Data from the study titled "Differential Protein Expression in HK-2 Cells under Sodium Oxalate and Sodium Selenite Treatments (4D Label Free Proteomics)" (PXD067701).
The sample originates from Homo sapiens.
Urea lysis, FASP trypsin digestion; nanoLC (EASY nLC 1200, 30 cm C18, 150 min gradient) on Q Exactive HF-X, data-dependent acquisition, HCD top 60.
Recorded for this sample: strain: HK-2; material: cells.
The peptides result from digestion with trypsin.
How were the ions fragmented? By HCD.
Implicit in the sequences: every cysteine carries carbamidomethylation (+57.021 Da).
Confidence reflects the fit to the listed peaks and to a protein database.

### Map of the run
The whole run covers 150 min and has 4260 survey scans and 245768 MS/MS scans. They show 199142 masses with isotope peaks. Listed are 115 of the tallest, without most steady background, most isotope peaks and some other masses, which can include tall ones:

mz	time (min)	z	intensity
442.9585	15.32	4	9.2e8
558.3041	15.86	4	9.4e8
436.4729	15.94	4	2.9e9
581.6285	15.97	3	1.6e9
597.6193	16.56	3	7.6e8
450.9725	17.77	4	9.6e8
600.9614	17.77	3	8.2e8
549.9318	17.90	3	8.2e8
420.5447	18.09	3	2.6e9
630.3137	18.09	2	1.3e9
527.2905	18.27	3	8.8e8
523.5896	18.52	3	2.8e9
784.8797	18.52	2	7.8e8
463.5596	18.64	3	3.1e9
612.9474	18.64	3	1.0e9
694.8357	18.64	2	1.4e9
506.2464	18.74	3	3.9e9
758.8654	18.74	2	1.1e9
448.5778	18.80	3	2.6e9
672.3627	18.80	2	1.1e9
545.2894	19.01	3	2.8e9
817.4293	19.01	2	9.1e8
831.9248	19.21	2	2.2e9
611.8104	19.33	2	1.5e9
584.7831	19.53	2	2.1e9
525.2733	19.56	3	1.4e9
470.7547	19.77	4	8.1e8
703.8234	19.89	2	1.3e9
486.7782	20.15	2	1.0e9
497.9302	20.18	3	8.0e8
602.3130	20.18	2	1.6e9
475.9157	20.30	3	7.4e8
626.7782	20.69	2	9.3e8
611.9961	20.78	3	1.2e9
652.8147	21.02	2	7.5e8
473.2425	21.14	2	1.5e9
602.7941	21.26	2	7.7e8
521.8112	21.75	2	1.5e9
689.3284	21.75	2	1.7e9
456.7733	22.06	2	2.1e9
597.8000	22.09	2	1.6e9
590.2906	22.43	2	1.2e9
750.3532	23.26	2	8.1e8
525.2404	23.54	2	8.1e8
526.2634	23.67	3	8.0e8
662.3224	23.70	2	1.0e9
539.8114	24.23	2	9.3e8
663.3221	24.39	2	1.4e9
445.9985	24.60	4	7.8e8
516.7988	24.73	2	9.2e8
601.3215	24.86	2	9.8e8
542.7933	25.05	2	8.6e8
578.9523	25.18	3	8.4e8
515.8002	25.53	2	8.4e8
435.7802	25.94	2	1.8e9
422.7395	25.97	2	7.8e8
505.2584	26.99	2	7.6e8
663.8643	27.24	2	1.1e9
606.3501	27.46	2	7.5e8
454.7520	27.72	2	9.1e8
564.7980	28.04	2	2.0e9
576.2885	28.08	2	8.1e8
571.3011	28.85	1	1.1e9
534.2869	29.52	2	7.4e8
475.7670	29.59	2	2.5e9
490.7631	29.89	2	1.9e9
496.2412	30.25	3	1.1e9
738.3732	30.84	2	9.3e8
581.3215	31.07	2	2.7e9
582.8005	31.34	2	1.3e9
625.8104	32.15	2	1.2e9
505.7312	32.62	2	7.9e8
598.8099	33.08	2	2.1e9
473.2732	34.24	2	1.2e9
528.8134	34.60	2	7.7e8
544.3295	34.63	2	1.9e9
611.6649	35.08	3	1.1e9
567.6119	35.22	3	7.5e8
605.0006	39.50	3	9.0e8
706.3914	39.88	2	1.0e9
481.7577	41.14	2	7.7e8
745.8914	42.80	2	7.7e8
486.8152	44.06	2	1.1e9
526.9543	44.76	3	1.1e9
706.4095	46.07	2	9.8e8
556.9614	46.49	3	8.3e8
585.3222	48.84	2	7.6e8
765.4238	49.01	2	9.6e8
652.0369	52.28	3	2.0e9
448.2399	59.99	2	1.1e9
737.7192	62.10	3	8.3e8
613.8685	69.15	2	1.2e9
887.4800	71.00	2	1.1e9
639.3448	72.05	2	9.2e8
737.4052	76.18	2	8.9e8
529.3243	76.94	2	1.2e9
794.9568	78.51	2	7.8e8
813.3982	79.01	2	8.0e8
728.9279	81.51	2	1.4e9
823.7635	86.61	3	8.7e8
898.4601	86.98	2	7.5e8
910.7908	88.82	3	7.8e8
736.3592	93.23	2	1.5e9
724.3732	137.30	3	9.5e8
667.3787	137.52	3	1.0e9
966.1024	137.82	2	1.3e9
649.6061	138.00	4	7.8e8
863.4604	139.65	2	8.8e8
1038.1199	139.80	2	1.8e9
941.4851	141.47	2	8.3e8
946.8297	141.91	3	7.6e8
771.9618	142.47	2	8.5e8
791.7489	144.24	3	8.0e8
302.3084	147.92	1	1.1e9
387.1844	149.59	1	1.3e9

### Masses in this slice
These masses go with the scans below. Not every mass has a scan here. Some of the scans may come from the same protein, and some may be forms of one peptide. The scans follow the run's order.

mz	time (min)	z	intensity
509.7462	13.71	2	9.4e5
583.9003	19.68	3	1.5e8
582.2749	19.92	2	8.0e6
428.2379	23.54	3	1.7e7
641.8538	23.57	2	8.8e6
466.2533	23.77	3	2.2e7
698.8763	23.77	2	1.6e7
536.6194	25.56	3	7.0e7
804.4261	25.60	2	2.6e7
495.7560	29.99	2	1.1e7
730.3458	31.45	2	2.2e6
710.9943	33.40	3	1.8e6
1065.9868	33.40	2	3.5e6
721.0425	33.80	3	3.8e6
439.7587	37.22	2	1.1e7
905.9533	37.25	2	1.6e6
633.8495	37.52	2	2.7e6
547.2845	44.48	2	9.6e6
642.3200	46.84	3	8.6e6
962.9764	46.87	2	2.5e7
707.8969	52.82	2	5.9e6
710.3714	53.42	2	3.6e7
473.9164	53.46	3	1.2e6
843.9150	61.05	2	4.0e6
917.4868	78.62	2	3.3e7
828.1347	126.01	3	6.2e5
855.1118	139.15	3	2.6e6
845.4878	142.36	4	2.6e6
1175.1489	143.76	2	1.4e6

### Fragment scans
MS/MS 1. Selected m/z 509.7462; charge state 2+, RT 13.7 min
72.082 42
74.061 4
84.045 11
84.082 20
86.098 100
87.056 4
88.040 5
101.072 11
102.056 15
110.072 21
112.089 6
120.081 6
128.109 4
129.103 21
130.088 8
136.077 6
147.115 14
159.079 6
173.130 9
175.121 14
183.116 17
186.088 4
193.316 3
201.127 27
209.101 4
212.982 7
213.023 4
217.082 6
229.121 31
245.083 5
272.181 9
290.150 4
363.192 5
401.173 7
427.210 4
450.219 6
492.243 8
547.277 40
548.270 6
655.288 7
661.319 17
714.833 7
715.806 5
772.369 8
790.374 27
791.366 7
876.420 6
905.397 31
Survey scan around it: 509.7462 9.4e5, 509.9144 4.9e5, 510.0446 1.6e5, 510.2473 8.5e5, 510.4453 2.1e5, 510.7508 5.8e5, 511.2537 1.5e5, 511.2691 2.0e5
Best candidate: unassigned

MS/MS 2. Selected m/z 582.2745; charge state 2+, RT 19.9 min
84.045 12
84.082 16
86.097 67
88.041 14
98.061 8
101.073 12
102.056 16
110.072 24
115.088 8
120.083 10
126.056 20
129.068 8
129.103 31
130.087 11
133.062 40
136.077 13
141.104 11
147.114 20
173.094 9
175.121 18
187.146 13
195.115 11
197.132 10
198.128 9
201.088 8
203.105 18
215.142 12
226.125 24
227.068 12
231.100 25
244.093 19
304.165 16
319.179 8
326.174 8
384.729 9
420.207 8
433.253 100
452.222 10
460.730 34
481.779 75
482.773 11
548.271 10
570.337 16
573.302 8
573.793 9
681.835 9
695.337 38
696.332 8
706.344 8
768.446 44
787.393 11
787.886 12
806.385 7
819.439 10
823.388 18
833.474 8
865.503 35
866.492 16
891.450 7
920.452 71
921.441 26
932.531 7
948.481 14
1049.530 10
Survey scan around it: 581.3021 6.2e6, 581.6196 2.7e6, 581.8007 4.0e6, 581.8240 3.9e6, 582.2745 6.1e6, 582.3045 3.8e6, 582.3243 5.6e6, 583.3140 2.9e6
Best candidate: DQPQFQNMR 95%
Source protein: UV excision repair protein RAD23 homolog A (RAD23A, P54725)
Peak labels: 84.045 = imm Q-NH3 | 88.041 = a1 | 101.073 = imm Q | 120.083 = imm F | 175.121 = y1 | 227.068 = b2-NH3 | 244.093 = b2 | 420.207 = y3 | 460.730 = y7^2 | 548.271 = y4 | 695.337 = y5 | 920.452 = y7

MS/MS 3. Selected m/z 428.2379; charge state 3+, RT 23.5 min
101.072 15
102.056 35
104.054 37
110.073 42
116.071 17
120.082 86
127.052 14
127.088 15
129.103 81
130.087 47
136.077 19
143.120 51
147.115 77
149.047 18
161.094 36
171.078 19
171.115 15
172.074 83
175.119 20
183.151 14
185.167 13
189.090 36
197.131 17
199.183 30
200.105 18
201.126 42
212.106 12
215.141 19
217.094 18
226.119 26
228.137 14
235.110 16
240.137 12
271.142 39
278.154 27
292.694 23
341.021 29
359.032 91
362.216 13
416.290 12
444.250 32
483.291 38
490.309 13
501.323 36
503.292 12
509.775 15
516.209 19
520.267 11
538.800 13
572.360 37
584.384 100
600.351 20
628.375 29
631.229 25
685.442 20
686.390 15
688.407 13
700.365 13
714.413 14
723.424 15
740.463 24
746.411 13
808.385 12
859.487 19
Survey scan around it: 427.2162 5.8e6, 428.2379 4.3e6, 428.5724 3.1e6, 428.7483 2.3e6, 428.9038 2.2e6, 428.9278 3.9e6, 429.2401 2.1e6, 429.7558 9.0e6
Best candidate: TSEPQHLLVMK 99%
Source protein: Sodium/potassium-transporting ATPase subunit alpha-1 (ATP1A1, P05023)
Peak labels: 101.072 = imm Q | 102.056 = imm E | 104.054 = imm M | 110.073 = imm H | 129.103 = y1-H2O | 130.087 = y1-NH3 | 147.115 = y1 | 161.094 = a2 | 171.078 = b2-H2O | 189.090 = b2 | 278.154 = y2 | 362.216 = y6-NH3^2 | 483.291 = y8^2 | 490.309 = y4 | 538.800 = y9-H2O^2 | 723.424 = y6-NH3 | 740.463 = y6

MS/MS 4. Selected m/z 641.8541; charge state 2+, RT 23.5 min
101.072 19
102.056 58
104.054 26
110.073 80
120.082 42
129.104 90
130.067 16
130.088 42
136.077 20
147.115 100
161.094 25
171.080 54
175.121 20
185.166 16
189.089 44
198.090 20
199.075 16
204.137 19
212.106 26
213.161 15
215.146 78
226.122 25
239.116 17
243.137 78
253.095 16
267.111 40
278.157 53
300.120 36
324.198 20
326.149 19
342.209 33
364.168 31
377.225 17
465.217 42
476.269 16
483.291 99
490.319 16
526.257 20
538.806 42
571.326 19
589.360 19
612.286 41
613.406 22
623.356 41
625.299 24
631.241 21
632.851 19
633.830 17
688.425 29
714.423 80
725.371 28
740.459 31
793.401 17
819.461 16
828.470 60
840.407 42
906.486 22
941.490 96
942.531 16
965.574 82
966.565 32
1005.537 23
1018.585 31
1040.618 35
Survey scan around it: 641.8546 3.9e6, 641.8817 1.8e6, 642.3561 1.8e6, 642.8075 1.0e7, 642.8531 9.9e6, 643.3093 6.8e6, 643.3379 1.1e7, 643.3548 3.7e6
Same neutral mass as scan 3, in a different charge state and at about the same time. Recurring here: scan 3's b2, y1, y2, y6 and y8^2.
Best candidate: TSEPQHLLVMK 99%
Source protein: Sodium/potassium-transporting ATPase subunit alpha-1 (ATP1A1, P05023)
Peak labels: 101.072 = imm Q | 102.056 = imm E | 104.054 = imm M | 110.073 = imm H | 129.104 = y1-H2O | 130.088 = y1-NH3 | 147.115 = y1 | 161.094 = a2 | 171.080 = b2-H2O | 189.089 = b2 | 278.157 = y2 | 300.120 = b3-H2O | 377.225 = y3 | 476.269 = PQHL internal | 483.291 = y8^2 | 538.806 = y9-H2O^2 | 632.851 = precursor-H2O^2 | 688.425 = PQHLLV internal | 740.459 = y6 | 793.401 = b7 | 906.486 = b8 | 965.574 = y8

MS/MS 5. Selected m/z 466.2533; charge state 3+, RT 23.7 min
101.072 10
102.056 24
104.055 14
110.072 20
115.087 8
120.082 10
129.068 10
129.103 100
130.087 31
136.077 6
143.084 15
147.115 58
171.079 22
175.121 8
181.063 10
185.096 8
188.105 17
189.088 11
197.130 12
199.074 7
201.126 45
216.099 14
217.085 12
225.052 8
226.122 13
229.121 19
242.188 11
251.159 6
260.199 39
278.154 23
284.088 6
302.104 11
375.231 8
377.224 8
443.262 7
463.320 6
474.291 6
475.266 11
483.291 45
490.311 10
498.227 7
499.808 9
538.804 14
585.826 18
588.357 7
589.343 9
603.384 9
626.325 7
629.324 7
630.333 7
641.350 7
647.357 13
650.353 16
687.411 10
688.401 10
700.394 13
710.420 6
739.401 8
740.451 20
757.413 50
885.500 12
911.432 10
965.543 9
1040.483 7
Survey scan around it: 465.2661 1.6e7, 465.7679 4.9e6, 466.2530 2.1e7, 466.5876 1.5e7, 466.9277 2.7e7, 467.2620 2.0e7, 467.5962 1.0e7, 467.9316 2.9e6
Relative to scan 4, this peptide measures about 114.04 Da heavier. Shared peaks include scan 4's y1, y2, y3, y6 and y8^2.
Best candidate: NTSEPQHLLVMK 99%
Source protein: Sodium/potassium-transporting ATPase subunit alpha-1 (ATP1A1, P05023)
Peak labels: 101.072 = imm Q | 102.056 = imm E | 104.055 = imm M | 110.072 = imm H | 129.103 = y1-H2O | 130.087 = y1-NH3 | 147.115 = y1 | 188.105 = a2 | 199.074 = b2-NH3 | 216.099 = b2 | 278.154 = y2 | 377.224 = y3 | 483.291 = y8^2 | 490.311 = y4 | 538.804 = y9-H2O^2 | 603.384 = y5 | 740.451 = y6 | 965.543 = y8

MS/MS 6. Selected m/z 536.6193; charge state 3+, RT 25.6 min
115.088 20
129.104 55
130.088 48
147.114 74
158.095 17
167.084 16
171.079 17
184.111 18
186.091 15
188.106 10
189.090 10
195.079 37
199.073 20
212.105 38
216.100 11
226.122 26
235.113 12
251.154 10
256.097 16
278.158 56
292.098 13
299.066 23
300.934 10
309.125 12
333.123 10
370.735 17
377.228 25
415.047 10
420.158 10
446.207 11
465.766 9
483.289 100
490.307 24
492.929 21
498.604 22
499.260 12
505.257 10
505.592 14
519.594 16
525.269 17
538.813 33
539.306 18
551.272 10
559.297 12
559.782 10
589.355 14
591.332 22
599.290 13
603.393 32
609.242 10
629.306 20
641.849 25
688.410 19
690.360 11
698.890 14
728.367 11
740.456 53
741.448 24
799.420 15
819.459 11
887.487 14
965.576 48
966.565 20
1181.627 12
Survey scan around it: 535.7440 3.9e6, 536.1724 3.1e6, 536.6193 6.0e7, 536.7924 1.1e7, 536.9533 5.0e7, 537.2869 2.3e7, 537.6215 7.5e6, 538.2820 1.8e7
Compared with scan 5, the neutral mass is about 211.10 Da heavier. The peaks in common include that scan's y1, y2, y3, y4, y5, y6 and y8^2.
Best candidate: NPNTSEPQHLLVMK 99%
Source protein: Sodium/potassium-transporting ATPase subunit alpha-1 (ATP1A1, P05023)
Peak labels: 129.104 = y1-H2O | 130.088 = y1-NH3 | 147.114 = y1 | 171.079 = TS-H2O internal | 184.111 = a2 | 188.106 = NT-CO internal | 189.090 = TS internal | 195.079 = b2-NH3 | 212.105 = b2 | 216.100 = NT internal | 226.122 = PQ internal | 251.154 = HL internal | 278.158 = y2 | 309.125 = b3-NH3 | 370.735 = y6^2 | 377.228 = y3 | 483.289 = y8^2 | 490.307 = y4 | 498.604 = y13^3 | 538.813 = y9-H2O^2 | 539.306 = y9-NH3^2 | 559.782 = b10^2 | 589.355 = PQHLL internal | 591.332 = y10^2 | 603.393 = y5 | 641.849 = y11^2 | 690.360 = y12-NH3^2 | 740.456 = y6 | 965.576 = y8 | 1181.627 = y10

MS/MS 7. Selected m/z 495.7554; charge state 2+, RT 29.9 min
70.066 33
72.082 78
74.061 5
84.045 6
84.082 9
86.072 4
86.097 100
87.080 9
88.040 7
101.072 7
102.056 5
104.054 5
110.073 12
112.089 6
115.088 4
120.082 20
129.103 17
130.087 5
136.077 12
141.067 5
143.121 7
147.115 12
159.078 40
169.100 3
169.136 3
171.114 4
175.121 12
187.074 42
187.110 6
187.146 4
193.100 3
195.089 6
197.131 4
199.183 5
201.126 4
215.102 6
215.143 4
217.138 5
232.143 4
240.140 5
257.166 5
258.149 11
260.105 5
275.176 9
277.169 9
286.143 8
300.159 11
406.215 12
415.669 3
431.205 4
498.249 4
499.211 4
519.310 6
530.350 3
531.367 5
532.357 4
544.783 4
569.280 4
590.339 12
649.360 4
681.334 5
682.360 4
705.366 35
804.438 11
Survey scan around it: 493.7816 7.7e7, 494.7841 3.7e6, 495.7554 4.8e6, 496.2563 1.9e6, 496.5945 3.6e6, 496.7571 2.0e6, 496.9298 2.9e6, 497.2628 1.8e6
Best candidate: DAVDALMQK 99%
Source protein: Ran GTPase-activating protein 1 (RANGAP1, P46060)
Peak labels: 72.082 = imm V | 84.045 = imm Q-NH3 | 84.082 = imm K-NH3 | 86.097 = imm L/I | 88.040 = a1 | 101.072 = imm Q | 104.054 = imm M | 129.103 = y1-H2O | 130.087 = y1-NH3 | 143.121 = AV-CO internal | 147.115 = y1 | 159.078 = a2 | 171.114 = AV internal | 187.074 = b2 | 257.166 = y2-H2O | 258.149 = a3 | 275.176 = y2 | 286.143 = b3 | 300.159 = DAL internal | 406.215 = y3 | 519.310 = y4 | 590.339 = y5 | 705.366 = y6 | 804.438 = y7

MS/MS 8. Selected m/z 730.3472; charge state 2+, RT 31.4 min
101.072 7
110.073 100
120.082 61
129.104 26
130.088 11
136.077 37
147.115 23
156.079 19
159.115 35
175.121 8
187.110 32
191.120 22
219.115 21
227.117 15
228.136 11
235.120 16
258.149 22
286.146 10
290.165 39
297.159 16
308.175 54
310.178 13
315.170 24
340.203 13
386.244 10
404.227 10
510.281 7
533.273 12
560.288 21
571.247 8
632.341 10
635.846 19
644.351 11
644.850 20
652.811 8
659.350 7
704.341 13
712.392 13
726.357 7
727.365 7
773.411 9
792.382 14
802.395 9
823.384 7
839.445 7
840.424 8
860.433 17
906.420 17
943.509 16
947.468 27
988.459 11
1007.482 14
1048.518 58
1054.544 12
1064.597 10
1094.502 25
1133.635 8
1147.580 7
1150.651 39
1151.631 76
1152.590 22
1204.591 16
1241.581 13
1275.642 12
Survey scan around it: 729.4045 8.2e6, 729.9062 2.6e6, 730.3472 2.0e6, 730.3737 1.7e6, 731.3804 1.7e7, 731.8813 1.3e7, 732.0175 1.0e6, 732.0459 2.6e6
Best candidate: AFFSTNCVEGTAR 98%
Source protein: Sodium/potassium-transporting ATPase subunit alpha-1 (ATP1A1, P05023)
Peak labels: 120.082 = imm F | 175.121 = y1 | 191.120 = a2 | 219.115 = b2 | 404.227 = y4 | 533.273 = y5 | 632.341 = y6 | 792.382 = y7 | 906.420 = y8 | 1007.482 = y9 | 1094.502 = y10 | 1241.581 = y11

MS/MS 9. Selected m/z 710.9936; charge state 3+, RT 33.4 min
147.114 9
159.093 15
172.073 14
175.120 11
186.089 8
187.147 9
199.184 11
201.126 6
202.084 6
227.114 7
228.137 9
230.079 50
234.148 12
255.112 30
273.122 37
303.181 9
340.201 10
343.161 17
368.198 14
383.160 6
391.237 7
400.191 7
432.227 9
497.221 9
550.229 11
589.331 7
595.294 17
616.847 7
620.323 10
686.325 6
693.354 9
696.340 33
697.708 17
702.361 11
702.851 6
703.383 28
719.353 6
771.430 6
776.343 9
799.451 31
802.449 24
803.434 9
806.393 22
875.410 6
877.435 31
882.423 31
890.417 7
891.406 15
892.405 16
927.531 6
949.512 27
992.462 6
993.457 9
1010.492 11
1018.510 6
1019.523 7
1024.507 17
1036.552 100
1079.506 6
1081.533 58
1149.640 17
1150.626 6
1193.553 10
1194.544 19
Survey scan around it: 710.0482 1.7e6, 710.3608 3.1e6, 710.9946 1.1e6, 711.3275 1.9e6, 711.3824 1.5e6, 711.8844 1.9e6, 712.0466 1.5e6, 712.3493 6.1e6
Best candidate: INDVEDSYGQQWTYEQR 99%
Source protein: Sodium/potassium-transporting ATPase subunit alpha-1 (ATP1A1, P05023)
Peak labels: 159.093 = imm W | 175.120 = y1 | 228.137 = b2 | 303.181 = y2 | 343.161 = b3 | 432.227 = y3 | 497.221 = y7-NH3^2 | 595.294 = y4 | 696.340 = y5 | 882.423 = y6 | 992.462 = y7-H2O | 993.457 = y7-NH3 | 1010.492 = y7

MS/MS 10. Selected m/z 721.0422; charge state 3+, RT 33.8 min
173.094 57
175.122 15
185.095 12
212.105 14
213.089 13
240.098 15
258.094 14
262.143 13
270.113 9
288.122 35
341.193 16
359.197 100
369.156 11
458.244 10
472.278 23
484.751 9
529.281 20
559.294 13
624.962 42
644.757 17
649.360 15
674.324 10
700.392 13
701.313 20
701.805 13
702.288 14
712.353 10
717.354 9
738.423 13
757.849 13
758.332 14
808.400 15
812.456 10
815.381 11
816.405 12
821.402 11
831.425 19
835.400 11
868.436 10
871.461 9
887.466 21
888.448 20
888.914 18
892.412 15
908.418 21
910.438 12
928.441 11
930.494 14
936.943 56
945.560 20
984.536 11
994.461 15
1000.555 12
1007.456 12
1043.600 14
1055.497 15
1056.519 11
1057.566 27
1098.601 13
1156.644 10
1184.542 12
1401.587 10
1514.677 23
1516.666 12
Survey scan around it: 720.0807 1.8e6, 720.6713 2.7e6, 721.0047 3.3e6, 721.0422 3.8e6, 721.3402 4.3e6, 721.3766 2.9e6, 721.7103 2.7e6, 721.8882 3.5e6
Best candidate: not identified

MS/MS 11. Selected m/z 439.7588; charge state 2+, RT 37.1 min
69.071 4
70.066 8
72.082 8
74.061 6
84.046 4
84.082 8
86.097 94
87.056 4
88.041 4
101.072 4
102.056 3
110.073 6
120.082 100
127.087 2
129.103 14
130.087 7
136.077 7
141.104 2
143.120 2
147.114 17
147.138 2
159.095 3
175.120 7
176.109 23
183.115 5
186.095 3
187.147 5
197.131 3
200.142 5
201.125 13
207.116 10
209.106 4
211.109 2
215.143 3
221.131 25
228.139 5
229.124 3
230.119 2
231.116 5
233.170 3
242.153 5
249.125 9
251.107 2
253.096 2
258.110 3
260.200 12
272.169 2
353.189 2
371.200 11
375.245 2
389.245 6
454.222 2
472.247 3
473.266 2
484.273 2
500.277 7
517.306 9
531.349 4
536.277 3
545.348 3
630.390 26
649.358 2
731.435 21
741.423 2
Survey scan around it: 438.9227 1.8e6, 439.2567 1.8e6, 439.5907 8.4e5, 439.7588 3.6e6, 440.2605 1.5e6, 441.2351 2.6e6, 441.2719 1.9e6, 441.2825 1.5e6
Best candidate: FTLQELK 99%
Source protein: Ran GTPase-activating protein 1 (RANGAP1, P46060)
Peak labels: 74.061 = imm T | 84.046 = imm E-H2O | 84.082 = imm K-NH3 | 86.097 = imm L/I | 101.072 = imm Q | 102.056 = imm E | 120.082 = imm F | 129.103 = y1-H2O | 130.087 = y1-NH3 | 147.114 = y1 | 187.147 = TL-CO internal | 197.131 = TL-H2O internal | 215.143 = TL internal | 221.131 = a2 | 231.116 = b2-H2O | 242.153 = LQ internal | 249.125 = b2 | 258.110 = QE internal | 260.200 = y2 | 371.200 = LQE internal | 389.245 = y3 | 472.247 = TLQE internal | 500.277 = y4-NH3 | 517.306 = y4 | 630.390 = y5 | 731.435 = y6

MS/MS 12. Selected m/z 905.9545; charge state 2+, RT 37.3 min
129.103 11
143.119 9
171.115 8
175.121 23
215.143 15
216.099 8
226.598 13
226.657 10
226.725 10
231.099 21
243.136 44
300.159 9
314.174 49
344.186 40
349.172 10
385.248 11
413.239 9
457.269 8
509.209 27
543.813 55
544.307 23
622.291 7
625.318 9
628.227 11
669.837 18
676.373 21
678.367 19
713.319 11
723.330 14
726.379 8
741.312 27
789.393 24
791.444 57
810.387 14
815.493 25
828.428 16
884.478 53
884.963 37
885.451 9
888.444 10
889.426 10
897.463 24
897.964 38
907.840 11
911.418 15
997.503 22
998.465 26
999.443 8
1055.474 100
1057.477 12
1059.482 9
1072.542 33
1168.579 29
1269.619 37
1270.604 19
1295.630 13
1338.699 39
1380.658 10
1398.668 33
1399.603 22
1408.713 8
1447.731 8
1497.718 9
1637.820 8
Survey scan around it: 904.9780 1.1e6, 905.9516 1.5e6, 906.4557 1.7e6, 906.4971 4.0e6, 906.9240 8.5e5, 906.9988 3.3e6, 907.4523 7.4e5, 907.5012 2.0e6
Best candidate: LEAVETLGSTSTICSDK 99%
Source protein: Sodium/potassium-transporting ATPase subunit alpha-1 (ATP1A1, P05023) (or a close relative)
Peak labels: 129.103 = y1-H2O | 215.143 = a2 | 243.136 = b2 | 300.159 = EAV internal | 314.174 = b3 | 344.186 = ETL internal | 349.172 = y3 | 385.248 = a4 | 413.239 = b4 | 509.209 = y4 | 622.291 = y5 | 625.318 = b6-H2O | 723.330 = y6 | 810.387 = y7 | 911.418 = y8 | 998.465 = y9 | 1055.474 = y10 | 1168.579 = y11 | 1269.619 = y12 | 1380.658 = y13-H2O | 1398.668 = y13 | 1497.718 = y14

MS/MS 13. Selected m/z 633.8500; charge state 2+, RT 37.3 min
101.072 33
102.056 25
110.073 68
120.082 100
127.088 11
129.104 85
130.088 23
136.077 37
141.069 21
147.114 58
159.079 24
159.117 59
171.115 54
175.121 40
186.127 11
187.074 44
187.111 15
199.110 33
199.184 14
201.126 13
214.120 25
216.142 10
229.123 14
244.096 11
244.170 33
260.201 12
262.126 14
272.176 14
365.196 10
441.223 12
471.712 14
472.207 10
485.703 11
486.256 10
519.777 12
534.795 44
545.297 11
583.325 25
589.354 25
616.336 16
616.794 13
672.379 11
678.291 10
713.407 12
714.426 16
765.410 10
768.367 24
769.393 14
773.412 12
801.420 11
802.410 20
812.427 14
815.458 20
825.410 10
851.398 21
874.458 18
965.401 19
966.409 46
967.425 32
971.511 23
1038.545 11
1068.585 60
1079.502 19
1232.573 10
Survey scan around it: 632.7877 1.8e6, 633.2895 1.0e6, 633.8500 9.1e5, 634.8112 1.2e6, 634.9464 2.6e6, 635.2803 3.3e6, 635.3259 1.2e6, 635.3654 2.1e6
Best candidate: TPPPTTPEWIK 99%
Source protein: Sodium/potassium-transporting ATPase subunit alpha-1 (ATP1A1, P05023)
Peak labels: 102.056 = imm E | 129.104 = y1-H2O | 130.088 = y1-NH3 | 147.114 = y1 | 171.115 = a2 | 199.110 = b2 | 260.201 = y2 | 486.256 = y8^2 | 534.795 = y9^2 | 583.325 = y10^2 | 672.379 = y5 | 773.412 = y6 | 874.458 = y7 | 971.511 = y8 | 1068.585 = y9

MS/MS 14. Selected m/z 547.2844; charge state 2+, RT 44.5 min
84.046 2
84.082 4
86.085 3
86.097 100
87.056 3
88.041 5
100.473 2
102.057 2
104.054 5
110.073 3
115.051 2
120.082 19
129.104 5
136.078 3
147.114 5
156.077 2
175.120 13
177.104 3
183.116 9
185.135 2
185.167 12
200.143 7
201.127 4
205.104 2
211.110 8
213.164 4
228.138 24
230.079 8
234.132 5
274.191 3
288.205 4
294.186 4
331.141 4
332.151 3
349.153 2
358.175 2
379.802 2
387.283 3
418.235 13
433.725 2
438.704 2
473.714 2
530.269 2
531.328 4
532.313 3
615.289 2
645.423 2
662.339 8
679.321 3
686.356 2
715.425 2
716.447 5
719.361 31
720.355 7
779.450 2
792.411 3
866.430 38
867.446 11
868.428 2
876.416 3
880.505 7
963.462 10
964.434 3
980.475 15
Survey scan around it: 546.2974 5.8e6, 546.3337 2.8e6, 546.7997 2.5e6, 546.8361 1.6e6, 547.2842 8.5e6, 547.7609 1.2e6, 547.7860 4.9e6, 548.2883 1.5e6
Best candidate: INFGDCLVR 99%
Source protein: Ran GTPase-activating protein 1 (RANGAP1, P46060)
Peak labels: 86.097 = imm L/I | 87.056 = imm N | 88.041 = imm D | 120.082 = imm F | 175.120 = y1 | 185.167 = LV-CO internal | 200.143 = a2 | 211.110 = b2-NH3 | 213.164 = LV internal | 228.138 = b2 | 274.191 = y2 | 662.339 = y5 | 719.361 = y6 | 866.430 = y7 | 980.475 = y8

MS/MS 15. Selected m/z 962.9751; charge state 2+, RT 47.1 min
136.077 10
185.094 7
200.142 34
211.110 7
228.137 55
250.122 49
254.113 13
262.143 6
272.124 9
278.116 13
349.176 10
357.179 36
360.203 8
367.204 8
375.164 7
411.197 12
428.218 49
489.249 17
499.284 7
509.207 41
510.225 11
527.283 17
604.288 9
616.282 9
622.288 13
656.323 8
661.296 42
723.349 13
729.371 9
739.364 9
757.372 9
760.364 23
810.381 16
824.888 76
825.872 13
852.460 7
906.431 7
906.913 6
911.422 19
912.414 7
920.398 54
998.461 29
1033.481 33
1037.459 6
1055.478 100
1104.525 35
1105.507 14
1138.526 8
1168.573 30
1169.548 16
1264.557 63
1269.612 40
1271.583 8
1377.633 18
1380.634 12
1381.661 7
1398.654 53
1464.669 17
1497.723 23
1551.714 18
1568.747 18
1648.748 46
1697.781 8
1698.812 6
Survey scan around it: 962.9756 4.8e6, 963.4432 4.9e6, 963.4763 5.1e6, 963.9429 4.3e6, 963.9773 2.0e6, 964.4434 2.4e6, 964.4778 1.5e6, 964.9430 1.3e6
Against scan 12, this peptide measures about 114.04 Da heavier. Shared peaks include that scan's y7, y8, y9, y10, y11, y12, y13 and y14. Moved by the same mass: that scan's b2 to 357.179 (b3 here), b3 to 428.218 (b4 here), b4 to 527.283 (b5 here).
Best candidate: NLEAVETLGSTSTICSDK 99%
Source protein: Sodium/potassium-transporting ATPase subunit alpha-1 (ATP1A1, P05023) (or a close relative)
Peak labels: 200.142 = a2 | 211.110 = b2-NH3 | 228.137 = b2 | 262.143 = y2 | 349.176 = y3 | 357.179 = b3 | 411.197 = b4-NH3 | 428.218 = b4 | 509.207 = y4 | 527.283 = b5 | 604.288 = y5-H2O | 622.288 = y5 | 656.323 = b6 | 723.349 = y6 | 739.364 = b7-H2O | 757.372 = b7 | 810.381 = y7 | 852.460 = b8-H2O | 911.422 = y8 | 998.461 = y9 | 1037.459 = y10-H2O | 1055.478 = y10 | 1168.573 = y11 | 1269.612 = y12 | 1380.634 = y13-H2O | 1398.654 = y13 | 1497.723 = y14 | 1551.714 = y15-NH3 | 1568.747 = y15 | 1697.781 = y16
Probable second peptide in the scan: NYPSSLCALCVGDEQGR, 2+, precursor 963.44. Ions: 278.116 = b2 | 360.203 = y3 | 489.249 = y4 | 661.296 = y6 | 760.364 = y7 | 920.398 = y8 | 1033.481 = y9 | 1104.525 = y10 | 1264.557 = y11 | 1377.633 = y12 | 1464.669 = y13 | 1648.748 = y15

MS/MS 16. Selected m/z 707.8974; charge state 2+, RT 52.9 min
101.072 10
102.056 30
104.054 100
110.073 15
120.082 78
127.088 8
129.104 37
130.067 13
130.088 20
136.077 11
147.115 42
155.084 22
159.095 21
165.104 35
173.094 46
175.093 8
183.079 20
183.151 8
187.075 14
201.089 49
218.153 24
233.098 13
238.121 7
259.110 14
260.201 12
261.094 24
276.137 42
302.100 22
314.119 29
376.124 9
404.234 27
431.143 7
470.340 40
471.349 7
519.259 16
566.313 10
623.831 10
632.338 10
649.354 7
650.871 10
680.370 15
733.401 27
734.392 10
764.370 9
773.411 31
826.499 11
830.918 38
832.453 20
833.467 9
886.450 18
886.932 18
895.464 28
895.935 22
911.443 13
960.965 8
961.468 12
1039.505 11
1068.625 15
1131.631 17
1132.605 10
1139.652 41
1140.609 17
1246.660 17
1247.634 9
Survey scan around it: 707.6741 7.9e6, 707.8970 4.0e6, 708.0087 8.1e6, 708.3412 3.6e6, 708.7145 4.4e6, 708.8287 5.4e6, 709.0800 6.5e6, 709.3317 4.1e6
Best candidate: FQANQENLPILK 99%
Source protein: Sodium/potassium-transporting ATPase subunit alpha-1 (ATP1A1, P05023)
Peak labels: 101.072 = imm Q | 102.056 = imm E | 120.082 = imm F | 129.104 = y1-H2O | 130.088 = y1-NH3 | 147.115 = y1 | 259.110 = b2-NH3 | 260.201 = y2 | 276.137 = b2 | 470.340 = y4 | 826.499 = y7 | 1068.625 = y9 | 1139.652 = y10

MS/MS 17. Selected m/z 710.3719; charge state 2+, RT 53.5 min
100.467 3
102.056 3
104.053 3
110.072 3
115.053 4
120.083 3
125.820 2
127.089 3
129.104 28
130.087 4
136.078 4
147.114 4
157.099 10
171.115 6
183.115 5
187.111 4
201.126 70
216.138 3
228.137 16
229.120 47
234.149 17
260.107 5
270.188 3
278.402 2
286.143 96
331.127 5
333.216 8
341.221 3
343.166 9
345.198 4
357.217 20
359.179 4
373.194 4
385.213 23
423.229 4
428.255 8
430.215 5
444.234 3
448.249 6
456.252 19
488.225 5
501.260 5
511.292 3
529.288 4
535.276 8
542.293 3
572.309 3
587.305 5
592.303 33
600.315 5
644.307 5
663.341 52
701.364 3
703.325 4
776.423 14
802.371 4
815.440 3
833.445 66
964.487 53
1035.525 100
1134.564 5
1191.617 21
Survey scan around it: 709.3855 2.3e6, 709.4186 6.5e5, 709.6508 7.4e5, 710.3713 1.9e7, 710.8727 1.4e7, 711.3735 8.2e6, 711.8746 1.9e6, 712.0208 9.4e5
Best candidate: DIGVAMGIAGSDVSK 99%
Source protein: Sodium/potassium-transporting ATPase subunit alpha-1 (ATP1A1, P05023) (or a close relative)
Peak labels: 104.053 = imm M | 129.104 = y1-H2O | 130.087 = y1-NH3 | 147.114 = y1 | 157.099 = GV internal | 171.115 = IG internal | 187.111 = VS internal | 201.126 = a2 | 216.138 = y2-H2O | 228.137 = GVA internal | 229.120 = b2 | 234.149 = y2 | 260.107 = AMG internal | 286.143 = b3 | 331.127 = AGSD internal | 333.216 = y3 | 341.221 = IGVA internal | 357.217 = a4 | 359.179 = GVAM internal | 373.194 = AMGI internal | 385.213 = b4 | 428.255 = a5 | 448.249 = y4 | 456.252 = b5 | 535.276 = y5 | 587.305 = y13-H2O^2 | 592.303 = y6 | 644.307 = b7 | 663.341 = y7 | 701.364 = precursor-H2O^2 | 776.423 = y8 | 815.440 = y9-H2O | 833.445 = y9 | 964.487 = y10 | 1035.525 = y11 | 1191.617 = y13

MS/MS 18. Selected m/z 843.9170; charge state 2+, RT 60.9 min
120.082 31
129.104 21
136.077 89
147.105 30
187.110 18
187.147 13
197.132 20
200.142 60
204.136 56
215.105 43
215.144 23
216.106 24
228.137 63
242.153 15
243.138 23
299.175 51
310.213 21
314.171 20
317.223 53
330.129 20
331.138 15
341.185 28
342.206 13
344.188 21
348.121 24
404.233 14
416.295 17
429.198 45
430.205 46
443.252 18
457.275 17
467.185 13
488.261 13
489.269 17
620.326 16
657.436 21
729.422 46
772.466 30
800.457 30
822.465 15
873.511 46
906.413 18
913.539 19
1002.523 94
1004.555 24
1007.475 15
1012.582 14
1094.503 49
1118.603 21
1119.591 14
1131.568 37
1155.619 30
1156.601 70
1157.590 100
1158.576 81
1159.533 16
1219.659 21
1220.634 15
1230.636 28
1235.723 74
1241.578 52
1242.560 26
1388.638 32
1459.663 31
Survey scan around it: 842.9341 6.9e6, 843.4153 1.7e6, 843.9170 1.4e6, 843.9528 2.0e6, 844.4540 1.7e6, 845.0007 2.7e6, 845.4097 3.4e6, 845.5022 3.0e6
Compared with scan 8, this peptide measures about 227.14 Da heavier. Shared peaks include that scan's y4, y8, y9, y10 and y11.
Best candidate: NIAFFSTNCVEGTAR 90%
Source protein: Sodium/potassium-transporting ATPase subunit alpha-1 (ATP1A1, P05023)
Peak labels: 120.082 = imm F | 200.142 = a2 | 228.137 = b2 | 299.175 = b3 | 404.233 = y4 | 906.413 = y8 | 1007.475 = y9 | 1094.503 = y10 | 1241.578 = y11 | 1388.638 = y12 | 1459.663 = y13

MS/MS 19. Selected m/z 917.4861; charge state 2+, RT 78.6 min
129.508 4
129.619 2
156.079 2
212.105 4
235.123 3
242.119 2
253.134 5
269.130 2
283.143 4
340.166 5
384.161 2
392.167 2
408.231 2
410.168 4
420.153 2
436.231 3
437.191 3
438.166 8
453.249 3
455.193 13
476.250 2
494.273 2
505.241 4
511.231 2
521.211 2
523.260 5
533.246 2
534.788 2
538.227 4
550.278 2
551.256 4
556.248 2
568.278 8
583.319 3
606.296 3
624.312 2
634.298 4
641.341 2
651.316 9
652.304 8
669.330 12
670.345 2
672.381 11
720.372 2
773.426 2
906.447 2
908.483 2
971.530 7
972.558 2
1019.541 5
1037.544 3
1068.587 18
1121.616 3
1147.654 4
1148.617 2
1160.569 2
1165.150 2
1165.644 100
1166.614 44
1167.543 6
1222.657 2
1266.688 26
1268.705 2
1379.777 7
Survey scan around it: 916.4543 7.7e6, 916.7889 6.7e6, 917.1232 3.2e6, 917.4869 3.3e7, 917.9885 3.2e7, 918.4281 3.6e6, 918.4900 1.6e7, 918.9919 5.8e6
Compared with scan 13, this peptide measures about 567.27 Da heavier. Shared peaks include scan 13's y5, y6, y8, y9, y9^2 and y10^2.
Best candidate: DGPNALTPPPTTPEWIK 90%
Source protein: Sodium/potassium-transporting ATPase subunit alpha-1 (ATP1A1, P05023)
Peak labels: 212.105 = PN internal | 242.119 = a3 | 269.130 = GPN internal | 283.143 = PNA internal | 340.166 = GPNA internal | 384.161 = b4 | 437.191 = b5-H2O | 438.166 = b5-NH3 | 455.193 = b5 | 534.788 = y9^2 | 550.278 = b6-H2O | 551.256 = b6-NH3 | 568.278 = b6 | 583.319 = y10^2 | 651.316 = b7-H2O | 652.304 = b7-NH3 | 669.330 = b7 | 672.381 = y5 | 773.426 = y6 | 908.483 = precursor-H2O^2 | 971.530 = y8 | 1068.587 = y9 | 1148.617 = y10-NH3 | 1165.644 = y10 | 1266.688 = y11 | 1379.777 = y12

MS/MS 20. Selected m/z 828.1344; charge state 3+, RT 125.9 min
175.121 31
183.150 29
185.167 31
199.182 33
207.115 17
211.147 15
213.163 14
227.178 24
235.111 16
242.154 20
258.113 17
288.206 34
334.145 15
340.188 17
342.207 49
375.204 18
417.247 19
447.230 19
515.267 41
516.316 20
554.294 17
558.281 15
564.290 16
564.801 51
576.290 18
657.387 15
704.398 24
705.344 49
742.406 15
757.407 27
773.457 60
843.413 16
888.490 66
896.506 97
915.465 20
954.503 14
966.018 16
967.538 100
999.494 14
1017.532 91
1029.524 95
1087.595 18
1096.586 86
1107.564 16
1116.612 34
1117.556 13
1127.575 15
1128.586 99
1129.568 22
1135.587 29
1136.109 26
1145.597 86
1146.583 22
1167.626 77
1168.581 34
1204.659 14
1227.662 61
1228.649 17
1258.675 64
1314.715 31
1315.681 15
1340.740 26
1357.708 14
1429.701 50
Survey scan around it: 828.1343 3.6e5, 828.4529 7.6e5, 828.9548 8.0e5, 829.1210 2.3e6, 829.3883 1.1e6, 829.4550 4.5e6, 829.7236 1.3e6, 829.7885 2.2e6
Best candidate: VIPLEYLEAIHHLHEEWLIK 60%
Source protein: Thymidine kinase 2, mitochondrial (TK2, O00142), if the peptide is right
Peak labels: 185.167 = a2 | 213.163 = b2 | 757.407 = y18^3 | 954.503 = y7 | 966.018 = y15^2 | 1135.587 = y18^2 | 1204.659 = y9

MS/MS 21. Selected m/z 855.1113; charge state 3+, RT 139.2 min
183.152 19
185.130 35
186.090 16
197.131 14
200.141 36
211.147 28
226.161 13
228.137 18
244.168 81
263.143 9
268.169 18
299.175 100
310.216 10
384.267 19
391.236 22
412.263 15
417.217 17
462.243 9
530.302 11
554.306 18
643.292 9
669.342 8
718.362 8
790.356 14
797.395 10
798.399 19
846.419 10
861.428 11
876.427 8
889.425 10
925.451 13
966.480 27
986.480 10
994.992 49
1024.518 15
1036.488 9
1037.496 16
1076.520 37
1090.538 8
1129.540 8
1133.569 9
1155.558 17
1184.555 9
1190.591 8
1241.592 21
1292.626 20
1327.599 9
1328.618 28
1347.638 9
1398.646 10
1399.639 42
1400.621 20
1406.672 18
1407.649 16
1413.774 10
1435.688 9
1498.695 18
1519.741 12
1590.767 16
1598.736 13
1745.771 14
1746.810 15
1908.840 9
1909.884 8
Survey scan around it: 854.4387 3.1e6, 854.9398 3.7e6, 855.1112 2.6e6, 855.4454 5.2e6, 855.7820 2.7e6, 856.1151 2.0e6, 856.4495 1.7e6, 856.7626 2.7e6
Best candidate: IANLYGPLMALNHMVQQDYFPK 99%
Source protein: Ran GTPase-activating protein 1 (RANGAP1, P46060)
Peak labels: 183.152 = PL-CO internal | 185.130 = b2 | 186.090 = AN internal | 200.141 = NL-CO internal | 211.147 = PL internal | 228.137 = NL internal | 244.168 = y2 | 268.169 = GPL internal | 299.175 = b3 | 384.267 = a4 | 391.236 = y3 | 412.263 = b4 | 462.243 = ANLY internal | 554.306 = y4 | 669.342 = y5 | 797.395 = y6 | 861.428 = y14^2 | 925.451 = y7 | 966.480 = y16^2 | 986.480 = y17-NH3^2 | 994.992 = y17^2 | 1024.518 = y8 | 1076.520 = y18^2 | 1155.558 = y9 | 1292.626 = y10 | 1406.672 = y11 | 1519.741 = y12 | 1590.767 = y13

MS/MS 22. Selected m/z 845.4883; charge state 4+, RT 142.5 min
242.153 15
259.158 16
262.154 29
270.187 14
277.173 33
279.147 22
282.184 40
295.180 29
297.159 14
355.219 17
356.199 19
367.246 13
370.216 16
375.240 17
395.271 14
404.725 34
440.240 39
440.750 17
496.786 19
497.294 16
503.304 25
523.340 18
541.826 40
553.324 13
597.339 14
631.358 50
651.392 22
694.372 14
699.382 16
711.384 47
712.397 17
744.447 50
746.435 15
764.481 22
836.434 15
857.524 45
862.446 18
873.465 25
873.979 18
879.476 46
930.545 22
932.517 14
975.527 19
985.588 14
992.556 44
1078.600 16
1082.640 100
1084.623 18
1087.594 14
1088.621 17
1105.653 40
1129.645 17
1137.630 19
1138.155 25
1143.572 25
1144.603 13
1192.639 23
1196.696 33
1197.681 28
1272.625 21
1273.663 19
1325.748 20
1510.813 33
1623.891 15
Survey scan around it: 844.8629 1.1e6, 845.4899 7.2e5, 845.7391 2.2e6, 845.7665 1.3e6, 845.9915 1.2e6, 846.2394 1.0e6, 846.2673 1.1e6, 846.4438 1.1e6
Best candidate: QVIQQNPALLPALLQQLGQENPQLLQQISR 99%
Source protein: UV excision repair protein RAD23 homolog A (RAD23A, P54725)
Peak labels: 242.153 = IQ internal | 262.154 = y2 | 282.184 = PAL internal | 375.240 = y3 | 395.271 = PALL internal | 503.304 = y4 | 541.826 = y9^2 | 597.339 = b5 | 631.358 = y5 | 651.392 = PALLQQ internal | 711.384 = b6 | 744.447 = y6 | 857.524 = y7 | 862.446 = b8-NH3 | 879.476 = b8 | 975.527 = b9-NH3 | 985.588 = y8 | 992.556 = b9 | 1082.640 = y9 | 1088.621 = b10-NH3 | 1105.653 = b10 | 1137.630 = y20^2 | 1196.696 = y10 | 1325.748 = y24-H2O^2 | 1510.813 = y13 | 1623.891 = y14

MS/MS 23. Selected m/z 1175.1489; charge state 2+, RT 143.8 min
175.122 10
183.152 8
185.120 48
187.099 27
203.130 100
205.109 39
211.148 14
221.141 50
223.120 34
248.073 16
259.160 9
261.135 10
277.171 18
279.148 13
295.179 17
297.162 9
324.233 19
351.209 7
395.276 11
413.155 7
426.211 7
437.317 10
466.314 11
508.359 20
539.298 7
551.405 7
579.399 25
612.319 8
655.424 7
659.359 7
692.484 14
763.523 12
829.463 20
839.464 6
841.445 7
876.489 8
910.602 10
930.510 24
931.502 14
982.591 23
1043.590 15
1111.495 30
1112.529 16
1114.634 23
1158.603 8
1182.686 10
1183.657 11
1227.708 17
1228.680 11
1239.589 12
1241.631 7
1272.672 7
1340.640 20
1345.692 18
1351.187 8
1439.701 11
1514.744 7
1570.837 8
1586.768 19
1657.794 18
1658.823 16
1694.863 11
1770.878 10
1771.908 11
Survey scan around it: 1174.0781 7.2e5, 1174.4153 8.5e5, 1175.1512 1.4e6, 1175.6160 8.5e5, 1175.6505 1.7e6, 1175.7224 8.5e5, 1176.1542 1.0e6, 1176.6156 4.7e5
Best candidate: ALAPLLLAFVTKPNSALESCSF 90%
Source protein: Ran GTPase-activating protein 1 (RANGAP1, P46060)
Peak labels: 413.155 = y3 | 466.314 = b5 | 579.399 = b6 | 692.484 = b7 | 763.523 = b8 | 910.602 = b9 | 1111.495 = y10 | 1239.589 = y11 | 1340.640 = y12 | 1439.701 = y13 | 1586.768 = y14 | 1657.794 = y15 | 1770.878 = y16

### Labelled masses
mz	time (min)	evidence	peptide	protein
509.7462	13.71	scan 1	no label	-
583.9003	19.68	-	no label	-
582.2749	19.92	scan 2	DQPQFQNMR	RAD23A
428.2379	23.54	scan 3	TSEPQHLLVMK	ATP1A1
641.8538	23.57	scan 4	TSEPQHLLVMK	ATP1A1
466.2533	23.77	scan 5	NTSEPQHLLVMK	ATP1A1
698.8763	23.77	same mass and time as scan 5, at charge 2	NTSEPQHLLVMK	ATP1A1
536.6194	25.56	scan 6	NPNTSEPQHLLVMK	ATP1A1
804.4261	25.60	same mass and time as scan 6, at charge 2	NPNTSEPQHLLVMK	ATP1A1
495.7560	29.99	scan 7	DAVDALMQK	RANGAP1
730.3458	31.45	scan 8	AFFSTNCVEGTAR	ATP1A1
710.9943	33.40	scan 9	INDVEDSYGQQWTYEQR	ATP1A1
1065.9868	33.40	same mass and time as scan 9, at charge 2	INDVEDSYGQQWTYEQR	ATP1A1
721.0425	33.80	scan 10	no label	-
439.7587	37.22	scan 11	FTLQELK	RANGAP1
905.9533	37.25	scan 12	LEAVETLGSTSTICSDK	ATP1A1 (or a close relative)
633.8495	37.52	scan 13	TPPPTTPEWIK	ATP1A1
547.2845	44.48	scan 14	INFGDCLVR	RANGAP1
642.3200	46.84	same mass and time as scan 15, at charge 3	NLEAVETLGSTSTICSDK	ATP1A1 (or a close relative)
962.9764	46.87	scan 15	NLEAVETLGSTSTICSDK	ATP1A1 (or a close relative)
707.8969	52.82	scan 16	FQANQENLPILK	ATP1A1
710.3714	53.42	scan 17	DIGVAMGIAGSDVSK	ATP1A1 (or a close relative)
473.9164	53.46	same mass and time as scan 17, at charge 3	DIGVAMGIAGSDVSK	ATP1A1 (or a close relative)
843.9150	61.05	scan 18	NIAFFSTNCVEGTAR	ATP1A1
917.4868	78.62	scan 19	DGPNALTPPPTTPEWIK	ATP1A1
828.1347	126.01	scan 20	VIPLEYLEAIHHLHEEWLIK (uncertain)	TK2, if the peptide is right
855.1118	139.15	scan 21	IANLYGPLMALNHMVQQDYFPK	RANGAP1
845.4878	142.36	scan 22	QVIQQNPALLPALLQQLGQENPQLLQQISR	RAD23A
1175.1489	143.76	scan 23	ALAPLLLAFVTKPNSALESCSF	RANGAP1

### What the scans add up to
- Scans 2 and 22: 2 peptides of UV excision repair protein RAD23 homolog A (RAD23A, P54725). These scans cover residues 237-275 of its 363 residues.
- Scans 3, 4, 5, 6, 8, 9, 12, 13, 15, 16, 17, 18 and 19: 12 peptides of Sodium/potassium-transporting ATPase subunit alpha-1 (ATP1A1, P05023). These scans cover residues 75-91, 241-255, 360-377, 433-444, 495-508, 729-743 and 895-911 of its 1023 residues. 3 of the peptides could also come from a close relative.
- Scans 7, 11, 14, 21 and 23: 5 peptides of Ran GTPase-activating protein 1 (RANGAP1, P46060). These scans cover residues 142-148, 269-277, 492-500 and 532-575 of its 587 residues.